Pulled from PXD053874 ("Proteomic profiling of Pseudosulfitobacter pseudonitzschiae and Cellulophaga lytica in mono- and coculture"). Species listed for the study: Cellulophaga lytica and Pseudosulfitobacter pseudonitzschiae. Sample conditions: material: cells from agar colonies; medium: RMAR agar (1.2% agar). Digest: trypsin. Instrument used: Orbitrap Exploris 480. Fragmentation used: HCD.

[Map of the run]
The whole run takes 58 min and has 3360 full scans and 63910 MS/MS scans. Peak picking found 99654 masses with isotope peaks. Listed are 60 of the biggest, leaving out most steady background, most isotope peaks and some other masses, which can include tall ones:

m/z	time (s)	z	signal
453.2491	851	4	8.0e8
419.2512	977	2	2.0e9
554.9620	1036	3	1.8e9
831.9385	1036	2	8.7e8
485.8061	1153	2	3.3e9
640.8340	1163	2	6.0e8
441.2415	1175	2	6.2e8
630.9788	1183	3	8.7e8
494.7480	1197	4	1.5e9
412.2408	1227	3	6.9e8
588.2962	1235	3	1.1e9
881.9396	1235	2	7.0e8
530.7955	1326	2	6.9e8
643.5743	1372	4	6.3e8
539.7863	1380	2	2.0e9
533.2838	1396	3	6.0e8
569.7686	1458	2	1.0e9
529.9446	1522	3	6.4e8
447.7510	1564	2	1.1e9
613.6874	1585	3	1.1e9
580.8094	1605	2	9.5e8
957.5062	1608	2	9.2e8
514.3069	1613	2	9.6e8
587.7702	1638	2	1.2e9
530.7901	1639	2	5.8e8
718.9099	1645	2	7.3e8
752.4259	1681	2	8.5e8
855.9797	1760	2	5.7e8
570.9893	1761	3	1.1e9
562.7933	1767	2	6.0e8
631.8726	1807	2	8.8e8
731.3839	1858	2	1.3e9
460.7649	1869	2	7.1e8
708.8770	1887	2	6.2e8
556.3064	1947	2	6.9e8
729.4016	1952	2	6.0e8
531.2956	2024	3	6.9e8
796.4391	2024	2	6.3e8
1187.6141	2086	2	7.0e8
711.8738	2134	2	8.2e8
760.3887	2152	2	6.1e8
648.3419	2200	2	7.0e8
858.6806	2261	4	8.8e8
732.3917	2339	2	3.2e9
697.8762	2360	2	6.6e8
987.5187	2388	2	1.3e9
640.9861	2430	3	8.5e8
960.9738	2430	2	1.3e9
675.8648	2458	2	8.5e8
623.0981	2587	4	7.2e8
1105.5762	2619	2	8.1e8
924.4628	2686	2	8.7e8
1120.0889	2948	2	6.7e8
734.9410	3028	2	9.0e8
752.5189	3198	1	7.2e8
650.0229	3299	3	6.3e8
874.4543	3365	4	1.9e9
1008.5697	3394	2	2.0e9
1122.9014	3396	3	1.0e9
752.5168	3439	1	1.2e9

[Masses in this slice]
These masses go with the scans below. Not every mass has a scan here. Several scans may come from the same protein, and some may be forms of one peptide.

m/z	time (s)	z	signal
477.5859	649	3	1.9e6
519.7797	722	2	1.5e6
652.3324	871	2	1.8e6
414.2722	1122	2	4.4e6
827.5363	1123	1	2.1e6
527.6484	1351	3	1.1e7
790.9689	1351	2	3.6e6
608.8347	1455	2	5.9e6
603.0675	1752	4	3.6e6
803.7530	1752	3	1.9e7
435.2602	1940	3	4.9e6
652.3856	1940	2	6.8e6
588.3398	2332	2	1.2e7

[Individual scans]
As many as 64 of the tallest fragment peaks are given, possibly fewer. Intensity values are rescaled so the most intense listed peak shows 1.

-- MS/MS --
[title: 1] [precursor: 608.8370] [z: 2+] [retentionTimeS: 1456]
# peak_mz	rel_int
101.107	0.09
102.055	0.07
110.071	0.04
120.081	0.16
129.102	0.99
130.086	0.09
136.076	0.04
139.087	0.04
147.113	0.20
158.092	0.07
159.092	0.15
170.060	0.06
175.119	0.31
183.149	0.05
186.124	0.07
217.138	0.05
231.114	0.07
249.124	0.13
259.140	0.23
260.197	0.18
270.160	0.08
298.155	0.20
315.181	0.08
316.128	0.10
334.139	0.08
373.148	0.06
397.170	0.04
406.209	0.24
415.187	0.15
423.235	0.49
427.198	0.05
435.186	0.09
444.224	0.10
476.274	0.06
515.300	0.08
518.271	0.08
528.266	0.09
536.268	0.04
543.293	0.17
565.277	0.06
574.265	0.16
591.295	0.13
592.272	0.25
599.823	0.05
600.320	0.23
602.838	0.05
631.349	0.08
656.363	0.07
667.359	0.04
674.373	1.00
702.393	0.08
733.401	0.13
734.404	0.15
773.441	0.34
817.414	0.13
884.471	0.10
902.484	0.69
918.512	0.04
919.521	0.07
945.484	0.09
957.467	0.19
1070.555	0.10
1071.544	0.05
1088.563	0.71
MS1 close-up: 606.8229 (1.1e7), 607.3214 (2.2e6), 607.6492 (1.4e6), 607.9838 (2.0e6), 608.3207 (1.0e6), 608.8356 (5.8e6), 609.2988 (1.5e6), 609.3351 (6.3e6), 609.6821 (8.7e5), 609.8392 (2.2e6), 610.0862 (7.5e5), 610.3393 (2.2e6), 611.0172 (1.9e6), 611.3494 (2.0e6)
Peak identities: 101.107 = a(1) | 102.055 = immonium E | 129.102 = y(1)-H2O | 130.086 = y(1)-NH3 | 147.113 = y(1) | 159.092 = immonium W | 260.197 = y(2) | 298.155 = b(2)-NH3 | 315.181 = b(2) | 316.128 = int WE | 427.198 = b(3)-NH3 | 444.224 = b(3) | 476.274 = y(4) | 515.300 = a(4) | 528.266 = int PTSEL | 536.268 = y(9)-NH3 2+ | 543.293 = b(4) | 599.823 = parent-H2O 2+ | 600.320 = parent-NH3 2+ | 656.363 = y(6)-H2O | 674.373 = y(6) | 773.441 = y(7) | 884.471 = y(8)-H2O | 902.484 = y(8) | 957.467 = b(8) | 1070.555 = b(9) | 1071.544 = y(9)-NH3 | 1088.563 = y(9)
Best candidate: KWEVPTSELK
Reliability: high
From: Aldehyde dehydrogenase (Pyrroloquinoline-quinone) (Celly_1798, F0RBY7)

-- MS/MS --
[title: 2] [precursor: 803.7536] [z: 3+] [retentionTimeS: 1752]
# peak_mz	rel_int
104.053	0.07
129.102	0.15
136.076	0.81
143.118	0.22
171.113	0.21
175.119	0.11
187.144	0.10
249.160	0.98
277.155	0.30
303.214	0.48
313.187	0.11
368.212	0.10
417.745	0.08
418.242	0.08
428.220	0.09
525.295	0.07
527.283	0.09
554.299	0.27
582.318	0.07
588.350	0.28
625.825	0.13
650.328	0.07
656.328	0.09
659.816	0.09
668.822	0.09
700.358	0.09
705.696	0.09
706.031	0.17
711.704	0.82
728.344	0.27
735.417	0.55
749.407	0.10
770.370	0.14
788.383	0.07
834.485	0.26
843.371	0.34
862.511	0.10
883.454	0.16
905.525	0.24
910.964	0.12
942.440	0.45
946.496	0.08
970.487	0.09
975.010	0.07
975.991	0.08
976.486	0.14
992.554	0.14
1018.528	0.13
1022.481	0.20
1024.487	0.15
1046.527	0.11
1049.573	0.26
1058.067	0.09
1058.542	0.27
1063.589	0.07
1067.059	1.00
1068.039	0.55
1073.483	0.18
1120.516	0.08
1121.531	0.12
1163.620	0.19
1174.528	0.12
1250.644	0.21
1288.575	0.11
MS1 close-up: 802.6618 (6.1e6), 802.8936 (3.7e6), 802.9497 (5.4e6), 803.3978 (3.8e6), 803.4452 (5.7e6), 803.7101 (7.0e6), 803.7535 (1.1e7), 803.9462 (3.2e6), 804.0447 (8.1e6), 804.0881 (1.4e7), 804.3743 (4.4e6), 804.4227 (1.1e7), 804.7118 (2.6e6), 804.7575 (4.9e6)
Peak identities: 136.076 = immonium Y | 143.118 = int AV-CO | 171.113 = int AV | 175.119 = y(1) | 249.160 = a(2) | 277.155 = b(2) | 303.214 = y(2) | 313.187 = int PSK | 368.212 = y(6) 2+ | 417.745 = y(7) 2+ | 418.242 = y(3) | 525.295 = y(10) 2+ | 527.283 = int PSKDV | 582.318 = y(11) 2+ | 588.350 = y(5) | 625.825 = y(12) 2+ | 656.328 = int PSKDVE | 700.358 = b(13)-H2O 2+ | 711.704 = y(20) 3+ | 735.417 = y(6) | 788.383 = b(15) 2+ | 834.485 = y(7) | 905.525 = y(8) | 910.964 = y(17) 2+ | 975.010 = y(18) 2+ | 992.554 = y(9) | 1018.528 = y(19) 2+ | 1046.527 = b(9) | 1049.573 = y(10) | 1058.542 = y(20)-NH3 2+ | 1067.059 = y(20) 2+ | 1163.620 = y(11) | 1250.644 = y(12)
Best candidate: YLPSKDVENLSNGSAVFGLDKR
Reliability: very high
From: Aldehyde dehydrogenase (Pyrroloquinoline-quinone) (Celly_1798, F0RBY7)

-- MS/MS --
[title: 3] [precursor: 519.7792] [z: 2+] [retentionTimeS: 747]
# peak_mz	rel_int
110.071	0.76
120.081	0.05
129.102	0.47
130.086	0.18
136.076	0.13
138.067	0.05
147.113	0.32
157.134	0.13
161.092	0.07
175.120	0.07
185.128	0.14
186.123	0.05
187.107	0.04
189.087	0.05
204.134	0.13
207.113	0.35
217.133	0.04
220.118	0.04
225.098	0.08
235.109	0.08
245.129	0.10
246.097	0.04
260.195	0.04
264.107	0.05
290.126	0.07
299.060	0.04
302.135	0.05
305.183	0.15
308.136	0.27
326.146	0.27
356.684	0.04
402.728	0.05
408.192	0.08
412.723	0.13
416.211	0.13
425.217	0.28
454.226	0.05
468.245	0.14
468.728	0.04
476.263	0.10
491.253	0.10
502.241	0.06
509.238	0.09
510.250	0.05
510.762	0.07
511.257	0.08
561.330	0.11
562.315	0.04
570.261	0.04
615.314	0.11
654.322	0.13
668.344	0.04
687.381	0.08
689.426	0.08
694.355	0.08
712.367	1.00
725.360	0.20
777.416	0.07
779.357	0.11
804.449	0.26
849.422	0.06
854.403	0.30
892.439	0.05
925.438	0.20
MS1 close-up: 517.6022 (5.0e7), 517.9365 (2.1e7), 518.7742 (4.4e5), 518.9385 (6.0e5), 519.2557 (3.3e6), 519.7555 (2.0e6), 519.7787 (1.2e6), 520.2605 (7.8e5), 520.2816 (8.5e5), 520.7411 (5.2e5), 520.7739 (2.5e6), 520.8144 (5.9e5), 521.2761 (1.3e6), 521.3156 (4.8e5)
Peak identities: 120.081 = immonium F | 129.102 = y(1)-H2O | 130.086 = y(1)-NH3 | 147.113 = y(1) | 207.113 = a(2) | 235.109 = b(2) | 260.195 = y(2) | 302.135 = int TEA | 402.728 = y(7) 2+ | 476.263 = y(8) 2+ | 511.257 = parent-NH3 2+ | 561.330 = y(5) | 689.426 = y(6) | 779.357 = b(7) | 804.449 = y(7) | 892.439 = b(8)
Best candidate: SFDKTEALK
Reliability: very high
From: Aldehyde dehydrogenase (Pyrroloquinoline-quinone) (Celly_1798, F0RBY7)
Likely also present: TSHPFYTGK, 2+, precursor 519.25. Ions: 189.087 = b(2) | 204.134 = y(2) | 305.183 = y(3) | 326.146 = b(3) | 468.245 = y(4) | 615.314 = y(5) | 712.367 = y(6) | 849.422 = y(7)

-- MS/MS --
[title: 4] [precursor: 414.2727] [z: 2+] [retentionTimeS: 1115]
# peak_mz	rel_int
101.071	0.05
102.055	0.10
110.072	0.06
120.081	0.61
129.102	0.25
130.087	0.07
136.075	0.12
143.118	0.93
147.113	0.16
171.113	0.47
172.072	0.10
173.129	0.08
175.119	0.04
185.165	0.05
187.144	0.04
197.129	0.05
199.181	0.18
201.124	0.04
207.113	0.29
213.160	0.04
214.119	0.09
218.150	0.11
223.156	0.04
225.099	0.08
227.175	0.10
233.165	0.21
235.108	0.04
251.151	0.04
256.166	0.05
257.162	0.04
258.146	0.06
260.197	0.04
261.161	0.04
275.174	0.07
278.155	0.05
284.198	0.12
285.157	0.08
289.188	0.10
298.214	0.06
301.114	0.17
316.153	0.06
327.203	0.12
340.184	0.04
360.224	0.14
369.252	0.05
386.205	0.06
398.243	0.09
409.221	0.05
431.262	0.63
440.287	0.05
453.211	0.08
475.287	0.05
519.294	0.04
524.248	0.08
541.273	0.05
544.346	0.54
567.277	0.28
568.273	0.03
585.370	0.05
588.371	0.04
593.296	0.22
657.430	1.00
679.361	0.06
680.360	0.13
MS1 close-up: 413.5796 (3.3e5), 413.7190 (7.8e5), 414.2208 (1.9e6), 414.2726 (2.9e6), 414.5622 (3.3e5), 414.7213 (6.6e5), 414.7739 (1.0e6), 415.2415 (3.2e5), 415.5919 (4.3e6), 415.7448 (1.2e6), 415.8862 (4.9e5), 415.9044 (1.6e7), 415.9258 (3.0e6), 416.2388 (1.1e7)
Peak identities: 129.102 = y(1)-H2O | 130.087 = y(1)-NH3 | 143.118 = a(2) | 147.113 = y(1) | 171.113 = b(2) | 185.165 = int VL-CO | 199.181 = int LI-CO | 201.124 = y(2)-NH3 | 213.160 = int VL | 214.119 = int AAA | 218.150 = y(2) | 227.175 = int LI | 256.166 = int IAA | 284.198 = b(3) | 285.157 = int AAAA | 289.188 = y(3) | 298.214 = int LIA | 327.203 = int IAAA | 360.224 = y(4) | 369.252 = int LIAA | 431.262 = y(5) | 544.346 = y(6) | 657.430 = y(7)
Best candidate: AVLIAAAAK
Reliability: very high
From: Aldehyde dehydrogenase (Pyrroloquinoline-quinone) (Celly_1798, F0RBY7)

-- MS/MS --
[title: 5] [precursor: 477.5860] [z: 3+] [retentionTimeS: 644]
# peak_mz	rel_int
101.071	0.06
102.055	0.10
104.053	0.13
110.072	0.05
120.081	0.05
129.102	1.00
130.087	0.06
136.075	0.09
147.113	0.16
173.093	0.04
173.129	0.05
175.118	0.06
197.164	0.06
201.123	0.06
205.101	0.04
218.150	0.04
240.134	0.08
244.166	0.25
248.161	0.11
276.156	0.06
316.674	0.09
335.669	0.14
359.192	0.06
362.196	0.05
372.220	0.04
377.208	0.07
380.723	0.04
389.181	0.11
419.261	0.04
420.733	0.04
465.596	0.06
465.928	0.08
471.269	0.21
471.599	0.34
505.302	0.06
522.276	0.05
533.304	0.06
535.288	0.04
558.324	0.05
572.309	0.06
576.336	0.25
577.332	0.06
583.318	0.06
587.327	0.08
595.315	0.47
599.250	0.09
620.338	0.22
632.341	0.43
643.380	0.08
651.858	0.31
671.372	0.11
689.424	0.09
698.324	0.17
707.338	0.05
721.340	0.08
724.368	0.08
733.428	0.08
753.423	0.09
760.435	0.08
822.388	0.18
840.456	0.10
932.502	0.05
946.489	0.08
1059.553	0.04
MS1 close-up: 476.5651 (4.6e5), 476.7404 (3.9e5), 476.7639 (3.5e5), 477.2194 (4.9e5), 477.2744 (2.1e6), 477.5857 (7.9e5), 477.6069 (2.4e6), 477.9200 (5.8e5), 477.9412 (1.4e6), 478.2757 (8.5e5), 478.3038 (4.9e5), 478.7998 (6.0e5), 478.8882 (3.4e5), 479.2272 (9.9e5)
Peak identities: 102.055 = immonium E | 110.072 = immonium H | 120.081 = immonium F | 129.102 = y(1)-H2O | 130.087 = y(1)-NH3 | 147.113 = y(1) | 173.093 = a(2) | 419.261 = y(4) | 533.304 = y(5) | 599.250 = b(5) | 620.338 = y(6) | 698.324 = b(6) | 733.428 = y(7)
Best candidate: AENHFVISNSGKK
Reliability: high
From: Aldehyde dehydrogenase (Pyrroloquinoline-quinone) (Celly_1798, F0RBY7)

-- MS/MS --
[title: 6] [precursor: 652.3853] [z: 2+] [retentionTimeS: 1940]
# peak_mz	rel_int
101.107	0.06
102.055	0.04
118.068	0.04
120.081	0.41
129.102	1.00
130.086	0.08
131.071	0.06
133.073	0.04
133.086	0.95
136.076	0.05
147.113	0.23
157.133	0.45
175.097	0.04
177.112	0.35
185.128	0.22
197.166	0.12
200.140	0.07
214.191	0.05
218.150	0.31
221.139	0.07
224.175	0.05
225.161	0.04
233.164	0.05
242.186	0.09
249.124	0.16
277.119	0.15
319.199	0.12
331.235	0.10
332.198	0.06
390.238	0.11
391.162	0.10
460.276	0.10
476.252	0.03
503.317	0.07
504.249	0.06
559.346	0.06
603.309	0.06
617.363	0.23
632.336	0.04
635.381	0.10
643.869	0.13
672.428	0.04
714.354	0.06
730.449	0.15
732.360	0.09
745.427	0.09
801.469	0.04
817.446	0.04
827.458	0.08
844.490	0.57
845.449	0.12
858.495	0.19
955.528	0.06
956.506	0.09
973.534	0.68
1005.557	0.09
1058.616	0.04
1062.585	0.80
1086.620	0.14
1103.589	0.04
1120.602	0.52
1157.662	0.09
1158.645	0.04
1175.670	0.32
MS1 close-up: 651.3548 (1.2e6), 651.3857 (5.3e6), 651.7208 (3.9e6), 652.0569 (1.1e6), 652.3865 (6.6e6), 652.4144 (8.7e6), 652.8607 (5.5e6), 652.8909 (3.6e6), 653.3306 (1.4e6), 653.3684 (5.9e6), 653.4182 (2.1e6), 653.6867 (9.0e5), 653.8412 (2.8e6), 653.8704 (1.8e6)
Peak identities: 101.107 = a(1) | 102.055 = immonium E | 120.081 = immonium F | 129.102 = y(1)-H2O | 130.086 = y(1)-NH3 | 147.113 = y(1) | 200.140 = y(2)-H2O | 214.191 = a(2) | 218.150 = y(2) | 224.175 = b(2)-H2O | 225.161 = b(2)-NH3 | 242.186 = b(2) | 331.235 = y(3) | 391.162 = int GFGE | 460.276 = y(4) | 559.346 = y(5) | 632.336 = b(6) | 643.869 = parent-NH3 2+ | 672.428 = y(6) | 745.427 = b(7) | 801.469 = y(7) | 827.458 = b(8)-NH3 | 844.490 = b(8) | 858.495 = y(8) | 955.528 = b(9)-H2O | 956.506 = b(9)-NH3 | 973.534 = b(9) | 1005.557 = y(9) | 1062.585 = y(10) | 1086.620 = b(10) | 1157.662 = b(11) | 1158.645 = y(11)-NH3 | 1175.670 = y(11)
Best candidate: KIGFGELVEIAK
Reliability: very high
From: Aldehyde dehydrogenase (Pyrroloquinoline-quinone) (Celly_1798, F0RBY7)
Likely also present: AIFENLNLATAK, 2+, precursor 652.87. Ions: 185.128 = b(2) | 319.199 = y(3) | 332.198 = b(3) | 390.238 = y(4) | 503.317 = y(5) | 617.363 = y(6) | 730.449 = y(7) | 1120.602 = y(10)

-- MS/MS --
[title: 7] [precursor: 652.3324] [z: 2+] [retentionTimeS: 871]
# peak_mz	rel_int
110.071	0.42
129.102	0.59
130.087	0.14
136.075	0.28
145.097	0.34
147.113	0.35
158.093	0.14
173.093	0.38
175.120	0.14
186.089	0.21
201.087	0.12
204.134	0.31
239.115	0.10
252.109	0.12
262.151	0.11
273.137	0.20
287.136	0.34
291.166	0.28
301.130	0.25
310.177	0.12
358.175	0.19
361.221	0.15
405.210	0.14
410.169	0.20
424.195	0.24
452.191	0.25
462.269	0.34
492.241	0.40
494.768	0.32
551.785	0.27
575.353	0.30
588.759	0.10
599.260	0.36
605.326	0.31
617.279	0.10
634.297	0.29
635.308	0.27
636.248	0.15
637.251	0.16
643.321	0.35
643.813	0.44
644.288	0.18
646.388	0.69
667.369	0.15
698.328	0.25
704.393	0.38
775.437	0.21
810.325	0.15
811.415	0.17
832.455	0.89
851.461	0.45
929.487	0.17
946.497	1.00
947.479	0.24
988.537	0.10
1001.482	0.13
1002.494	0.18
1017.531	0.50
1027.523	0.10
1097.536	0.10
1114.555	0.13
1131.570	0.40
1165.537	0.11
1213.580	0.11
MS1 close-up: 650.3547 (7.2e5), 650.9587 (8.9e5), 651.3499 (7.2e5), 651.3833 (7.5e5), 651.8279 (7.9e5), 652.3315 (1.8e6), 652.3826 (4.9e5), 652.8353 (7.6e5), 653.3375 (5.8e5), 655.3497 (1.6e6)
Peak identities: 110.071 = immonium H | 129.102 = y(1)-H2O | 130.087 = y(1)-NH3 | 147.113 = y(1) | 173.093 = a(2) | 201.087 = b(2) | 204.134 = y(2) | 287.136 = a(3) | 291.166 = y(3) | 405.210 = y(4) | 424.195 = a(4) | 452.191 = b(4) | 492.241 = y(5) | 494.768 = y(9) 2+ | 551.785 = y(10) 2+ | 599.260 = b(5) | 605.326 = y(6) | 643.321 = parent-NH3 2+ | 698.328 = b(6) | 704.393 = y(7) | 811.415 = b(7) | 851.461 = y(8)
Best candidate: AENHFVISNSGK as its M+1 isotope
Reliability: high
From: Aldehyde dehydrogenase (Pyrroloquinoline-quinone) (Celly_1798, F0RBY7)

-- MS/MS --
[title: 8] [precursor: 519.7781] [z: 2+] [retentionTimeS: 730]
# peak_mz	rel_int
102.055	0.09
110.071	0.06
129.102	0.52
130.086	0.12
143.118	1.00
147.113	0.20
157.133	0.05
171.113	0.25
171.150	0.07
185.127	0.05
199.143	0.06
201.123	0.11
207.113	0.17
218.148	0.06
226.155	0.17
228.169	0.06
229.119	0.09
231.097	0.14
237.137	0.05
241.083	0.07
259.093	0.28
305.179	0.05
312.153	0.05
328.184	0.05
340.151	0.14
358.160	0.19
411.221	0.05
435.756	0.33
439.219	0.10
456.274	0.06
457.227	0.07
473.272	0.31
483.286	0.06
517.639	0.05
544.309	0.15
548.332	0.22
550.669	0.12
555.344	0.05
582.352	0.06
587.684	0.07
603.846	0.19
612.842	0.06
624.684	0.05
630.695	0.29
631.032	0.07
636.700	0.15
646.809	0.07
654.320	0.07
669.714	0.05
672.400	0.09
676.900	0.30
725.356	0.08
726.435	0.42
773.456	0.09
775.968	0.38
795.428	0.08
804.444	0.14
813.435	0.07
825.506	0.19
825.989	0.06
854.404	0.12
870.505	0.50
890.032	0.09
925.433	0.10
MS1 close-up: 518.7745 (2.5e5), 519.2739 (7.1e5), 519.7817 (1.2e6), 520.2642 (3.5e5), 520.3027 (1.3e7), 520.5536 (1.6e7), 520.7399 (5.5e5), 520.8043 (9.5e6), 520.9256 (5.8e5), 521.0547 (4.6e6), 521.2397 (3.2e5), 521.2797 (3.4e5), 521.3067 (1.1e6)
Peak identities: 102.055 = immonium E | 129.102 = y(1)-H2O | 130.086 = y(1)-NH3 | 147.113 = y(1) | 207.113 = a(2) | 672.400 = y(6)-NH3 | 804.444 = y(7)
Best candidate: SFDKTEALK
Reliability: high
From: Aldehyde dehydrogenase (Pyrroloquinoline-quinone) (Celly_1798, F0RBY7)
Likely also present: AVEEVVVKEPKPTKAPASAK, 4+, precursor 520.30. Ions: 171.113 = b(2) | 218.148 = y(2) | 473.272 = y(5) | 544.309 = y(6) | 773.456 = y(8) | 870.505 = y(9)

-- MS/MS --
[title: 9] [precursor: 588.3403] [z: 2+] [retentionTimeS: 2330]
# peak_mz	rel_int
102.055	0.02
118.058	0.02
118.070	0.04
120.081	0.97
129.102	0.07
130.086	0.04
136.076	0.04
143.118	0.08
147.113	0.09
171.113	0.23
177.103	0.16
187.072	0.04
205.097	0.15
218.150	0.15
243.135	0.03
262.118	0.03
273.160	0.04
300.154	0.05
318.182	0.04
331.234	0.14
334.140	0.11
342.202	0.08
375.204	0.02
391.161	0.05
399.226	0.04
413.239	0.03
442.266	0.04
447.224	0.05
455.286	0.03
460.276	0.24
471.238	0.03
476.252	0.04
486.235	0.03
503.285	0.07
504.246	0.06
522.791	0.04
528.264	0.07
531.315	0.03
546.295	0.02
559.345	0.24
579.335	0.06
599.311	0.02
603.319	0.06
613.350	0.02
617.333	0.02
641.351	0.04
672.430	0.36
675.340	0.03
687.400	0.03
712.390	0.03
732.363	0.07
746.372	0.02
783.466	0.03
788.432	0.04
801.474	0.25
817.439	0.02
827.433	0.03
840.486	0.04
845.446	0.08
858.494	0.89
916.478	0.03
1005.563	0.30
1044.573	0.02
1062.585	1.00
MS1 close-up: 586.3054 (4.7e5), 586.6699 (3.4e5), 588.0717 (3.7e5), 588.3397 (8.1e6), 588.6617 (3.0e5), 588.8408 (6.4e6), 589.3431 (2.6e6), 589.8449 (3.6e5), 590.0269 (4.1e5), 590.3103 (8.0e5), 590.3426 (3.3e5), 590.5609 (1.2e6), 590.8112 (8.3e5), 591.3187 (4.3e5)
Compared with scan 6, this peptide measures about 128.09 Da lighter. The peaks in common include that scan's y(3), y(4), y(5), y(6), y(7), y(8), y(9) and y(10). Shifted by that mass: scan 6's b(6) to 504.246 (b(5) here), b(7) to 617.333 (b(6) here), b(9) to 845.446 (b(8) here).
Peak identities: 102.055 = immonium E | 120.081 = immonium F | 129.102 = y(1)-H2O | 130.086 = y(1)-NH3 | 143.118 = a(2) | 147.113 = y(1) | 171.113 = b(2) | 177.103 = int GF-CO | 187.072 = int GE | 205.097 = int GF | 218.150 = y(2) | 243.135 = int EL | 262.118 = int GFG | 300.154 = int GEL | 318.182 = b(3) | 331.234 = y(3) | 334.140 = int FGE | 342.202 = int ELV | 375.204 = b(4) | 391.161 = int GFGE | 399.226 = int GELV | 413.239 = int VEIA | 442.266 = y(4)-H2O | 447.224 = int FGEL | 455.286 = int LVEI | 460.276 = y(4) | 476.252 = a(5) | 486.235 = b(5)-H2O | 503.285 = y(9) 2+ | 504.246 = b(5) | 522.791 = y(10)-H2O 2+ | 559.345 = y(5) | 579.335 = parent-H2O 2+ | 617.333 = b(6) | 672.430 = y(6) | 783.466 = y(7)-H2O | 801.474 = y(7) | 827.433 = b(8)-H2O | 840.486 = y(8)-H2O | 845.446 = b(8) | 858.494 = y(8) | 1005.563 = y(9) | 1044.573 = y(10)-H2O | 1062.585 = y(10)
Best candidate: IGFGELVEIAK
Reliability: very high
From: Aldehyde dehydrogenase (Pyrroloquinoline-quinone) (Celly_1798, F0RBY7)

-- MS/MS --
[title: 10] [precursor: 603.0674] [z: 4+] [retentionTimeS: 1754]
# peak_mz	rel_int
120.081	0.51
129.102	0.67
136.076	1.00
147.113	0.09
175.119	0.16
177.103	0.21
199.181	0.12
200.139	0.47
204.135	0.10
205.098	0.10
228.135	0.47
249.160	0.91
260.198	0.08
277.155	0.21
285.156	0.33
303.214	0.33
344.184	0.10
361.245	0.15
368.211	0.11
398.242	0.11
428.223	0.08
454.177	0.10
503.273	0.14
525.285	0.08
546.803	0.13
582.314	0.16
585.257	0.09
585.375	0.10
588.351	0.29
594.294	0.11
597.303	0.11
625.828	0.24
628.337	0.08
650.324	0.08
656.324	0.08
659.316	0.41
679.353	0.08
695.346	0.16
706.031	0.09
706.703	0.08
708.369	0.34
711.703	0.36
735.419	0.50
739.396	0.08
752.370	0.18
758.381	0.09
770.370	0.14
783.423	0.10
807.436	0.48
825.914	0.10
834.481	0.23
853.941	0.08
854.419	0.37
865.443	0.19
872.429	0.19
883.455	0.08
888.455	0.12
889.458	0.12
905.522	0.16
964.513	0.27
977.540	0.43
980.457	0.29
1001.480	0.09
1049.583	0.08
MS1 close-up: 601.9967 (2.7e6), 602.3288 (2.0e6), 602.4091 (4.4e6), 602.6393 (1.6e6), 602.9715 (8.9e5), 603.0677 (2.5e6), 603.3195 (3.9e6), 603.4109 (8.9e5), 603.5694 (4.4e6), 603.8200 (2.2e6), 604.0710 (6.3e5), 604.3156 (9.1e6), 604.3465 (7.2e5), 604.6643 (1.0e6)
The same neutral mass as scan 2, in a different charge state and at about the same time. Shared peaks include that scan's y(6) 2+, y(7), y(8), y(10), y(10) 2+, y(11) 2+, y(12) 2+ and y(20) 3+.
Peak identities: 120.081 = immonium F | 136.076 = immonium Y | 175.119 = y(1) | 249.160 = a(2) | 277.155 = b(2) | 303.214 = y(2) | 368.211 = y(6) 2+ | 525.285 = y(10) 2+ | 582.314 = y(11) 2+ | 588.351 = y(5) | 625.828 = y(12) 2+ | 656.324 = int PSKDVE | 679.353 = y(19) 3+ | 711.703 = y(20) 3+ | 735.419 = y(6) | 739.396 = y(14) 2+ | 834.481 = y(7) | 905.522 = y(8) | 1049.583 = y(10)
Best candidate: YLPSKDVENLSNGSAVFGLDKR
Reliability: very high
From: Aldehyde dehydrogenase (Pyrroloquinoline-quinone) (Celly_1798, F0RBY7)
Likely also present: NLGIVGYGNIGK, 2+, precursor 602.84. Ions: 147.113 = y(1) | 204.135 = y(2) | 228.135 = b(2) | 285.156 = b(3) | 398.242 = b(4) | 708.369 = y(7) | 807.436 = y(8) | 888.455 = b(9) | 977.540 = y(10)

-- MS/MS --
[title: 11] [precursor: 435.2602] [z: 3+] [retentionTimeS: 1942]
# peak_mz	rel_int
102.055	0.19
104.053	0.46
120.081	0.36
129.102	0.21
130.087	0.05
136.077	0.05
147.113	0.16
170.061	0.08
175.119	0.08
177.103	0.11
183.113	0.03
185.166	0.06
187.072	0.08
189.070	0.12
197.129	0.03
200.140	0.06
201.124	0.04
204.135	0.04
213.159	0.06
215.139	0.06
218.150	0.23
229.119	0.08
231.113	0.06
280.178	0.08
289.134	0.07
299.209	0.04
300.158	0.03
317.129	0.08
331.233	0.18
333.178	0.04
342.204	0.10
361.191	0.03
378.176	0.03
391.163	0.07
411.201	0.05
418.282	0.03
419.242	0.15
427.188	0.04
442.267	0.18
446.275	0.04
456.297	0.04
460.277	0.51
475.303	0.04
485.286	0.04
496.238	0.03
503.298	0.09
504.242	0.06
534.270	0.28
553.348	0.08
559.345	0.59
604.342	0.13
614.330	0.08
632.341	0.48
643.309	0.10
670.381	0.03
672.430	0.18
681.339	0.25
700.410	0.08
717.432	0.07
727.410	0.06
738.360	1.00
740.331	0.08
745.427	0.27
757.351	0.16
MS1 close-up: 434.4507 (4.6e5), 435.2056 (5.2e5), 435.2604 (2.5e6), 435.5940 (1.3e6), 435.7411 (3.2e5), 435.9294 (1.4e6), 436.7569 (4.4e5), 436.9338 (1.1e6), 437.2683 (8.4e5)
The same neutral mass as scan 6, in a different charge state and at about the same time. Shared peaks include that scan's b(6), b(7), y(1), y(2), y(3), y(4), y(5) and y(6).
Peak identities: 102.055 = immonium E | 120.081 = immonium F | 129.102 = y(1)-H2O | 130.087 = y(1)-NH3 | 147.113 = y(1) | 185.166 = int LV-CO | 187.072 = int GE | 200.140 = y(2)-H2O | 201.124 = y(2)-NH3 | 213.159 = int LV | 218.150 = y(2) | 229.119 = int VE | 280.178 = y(5) 2+ | 299.209 = b(3) | 300.158 = int GEL | 331.233 = y(3) | 342.204 = int ELV | 391.163 = int GFGE | 418.282 = a(4) | 442.267 = y(4)-H2O | 446.275 = b(4) | 460.277 = y(4) | 475.303 = a(5) | 485.286 = b(5)-H2O | 503.298 = b(5) | 559.345 = y(5) | 604.342 = a(6) | 614.330 = b(6)-H2O | 632.341 = b(6) | 672.430 = y(6) | 717.432 = a(7) | 727.410 = b(7)-H2O | 745.427 = b(7)
Best candidate: KIGFGELVEIAK
Reliability: very high
From: Aldehyde dehydrogenase (Pyrroloquinoline-quinone) (Celly_1798, F0RBY7)

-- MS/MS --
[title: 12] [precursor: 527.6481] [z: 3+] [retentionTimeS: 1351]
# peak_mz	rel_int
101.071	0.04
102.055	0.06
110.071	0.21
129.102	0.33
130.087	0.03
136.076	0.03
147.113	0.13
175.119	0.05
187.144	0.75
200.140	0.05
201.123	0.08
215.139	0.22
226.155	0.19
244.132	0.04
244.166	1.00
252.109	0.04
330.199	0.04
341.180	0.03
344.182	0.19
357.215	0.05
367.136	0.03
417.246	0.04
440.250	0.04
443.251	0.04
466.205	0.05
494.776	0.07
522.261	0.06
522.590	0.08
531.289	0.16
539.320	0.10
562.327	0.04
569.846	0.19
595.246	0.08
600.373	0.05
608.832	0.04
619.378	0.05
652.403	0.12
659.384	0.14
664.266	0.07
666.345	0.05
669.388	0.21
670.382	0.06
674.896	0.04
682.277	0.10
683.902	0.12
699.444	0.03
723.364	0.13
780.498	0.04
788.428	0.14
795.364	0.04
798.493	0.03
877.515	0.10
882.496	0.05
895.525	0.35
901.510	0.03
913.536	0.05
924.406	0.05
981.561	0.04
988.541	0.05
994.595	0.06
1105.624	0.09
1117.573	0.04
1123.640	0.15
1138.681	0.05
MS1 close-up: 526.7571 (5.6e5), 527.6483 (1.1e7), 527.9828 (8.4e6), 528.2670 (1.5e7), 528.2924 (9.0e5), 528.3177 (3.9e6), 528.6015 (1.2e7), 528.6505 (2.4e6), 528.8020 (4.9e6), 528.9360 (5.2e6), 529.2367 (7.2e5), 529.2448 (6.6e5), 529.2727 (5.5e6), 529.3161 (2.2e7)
Peak identities: 102.055 = immonium E | 129.102 = y(1)-H2O | 130.087 = y(1)-NH3 | 147.113 = y(1) | 187.144 = a(2) | 215.139 = b(2) | 226.155 = y(2)-H2O | 244.166 = y(2) | 341.180 = y(3)-H2O | 344.182 = b(3) | 357.215 = int LKD | 440.250 = int VPKD | 443.251 = b(4) | 539.320 = int PKDVV | 569.846 = y(10) 2+ | 600.373 = y(5) | 619.378 = y(11) 2+ | 652.403 = int PKDVVL | 669.388 = b(12) 2+ | 674.896 = y(12)-H2O 2+ | 683.902 = y(12) 2+ | 699.444 = y(6) | 780.498 = y(7)-H2O | 882.496 = b(8) | 895.525 = y(8)-H2O | 913.536 = y(8) | 981.561 = b(9) | 1138.681 = y(10)
Best candidate: TIEVPKDVVLKDPK
Reliability: very high
From: Aldehyde dehydrogenase (Pyrroloquinoline-quinone) (Celly_1798, F0RBY7)
Likely also present: HNDVESLEKNLER, 3+, precursor 528.27. Ions: 175.119 = y(1) | 252.109 = b(2) | 367.136 = b(3) | 417.246 = y(3) | 466.205 = b(4) | 531.289 = y(4) | 595.246 = b(5) | 659.384 = y(5) | 682.277 = b(6) | 788.428 = y(6) | 795.364 = b(7) | 901.510 = y(7) | 924.406 = b(8) | 988.541 = y(8)

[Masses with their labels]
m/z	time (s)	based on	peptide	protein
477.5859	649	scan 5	AENHFVISNSGKK	Aldehyde dehydrogenase (Pyrroloquinoline-quinone) (F0RBY7)
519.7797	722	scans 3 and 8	SFDKTEALK	Aldehyde dehydrogenase (Pyrroloquinoline-quinone) (F0RBY7)
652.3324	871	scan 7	AENHFVISNSGK as its M+1 isotope	Aldehyde dehydrogenase (Pyrroloquinoline-quinone) (F0RBY7)
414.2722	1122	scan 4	AVLIAAAAK	Aldehyde dehydrogenase (Pyrroloquinoline-quinone) (F0RBY7)
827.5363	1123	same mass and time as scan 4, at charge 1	AVLIAAAAK	Aldehyde dehydrogenase (Pyrroloquinoline-quinone) (F0RBY7)
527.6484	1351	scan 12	TIEVPKDVVLKDPK	Aldehyde dehydrogenase (Pyrroloquinoline-quinone) (F0RBY7)
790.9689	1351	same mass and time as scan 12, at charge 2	TIEVPKDVVLKDPK	Aldehyde dehydrogenase (Pyrroloquinoline-quinone) (F0RBY7)
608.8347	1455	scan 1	KWEVPTSELK	Aldehyde dehydrogenase (Pyrroloquinoline-quinone) (F0RBY7)
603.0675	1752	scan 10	YLPSKDVENLSNGSAVFGLDKR	Aldehyde dehydrogenase (Pyrroloquinoline-quinone) (F0RBY7)
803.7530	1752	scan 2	YLPSKDVENLSNGSAVFGLDKR	Aldehyde dehydrogenase (Pyrroloquinoline-quinone) (F0RBY7)
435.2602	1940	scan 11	KIGFGELVEIAK	Aldehyde dehydrogenase (Pyrroloquinoline-quinone) (F0RBY7)
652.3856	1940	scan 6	KIGFGELVEIAK	Aldehyde dehydrogenase (Pyrroloquinoline-quinone) (F0RBY7)
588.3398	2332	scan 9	IGFGELVEIAK	Aldehyde dehydrogenase (Pyrroloquinoline-quinone) (F0RBY7)

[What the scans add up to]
- Scans 1, 2, 3, 4, 5, 6, 7, 8, 9, 10, 11 and 12: 9 peptides of Aldehyde dehydrogenase (Pyrroloquinoline-quinone) (Celly_1798, F0RBY7). These scans cover residues 127-183, 191-212 and 233-241 of its 726 residues.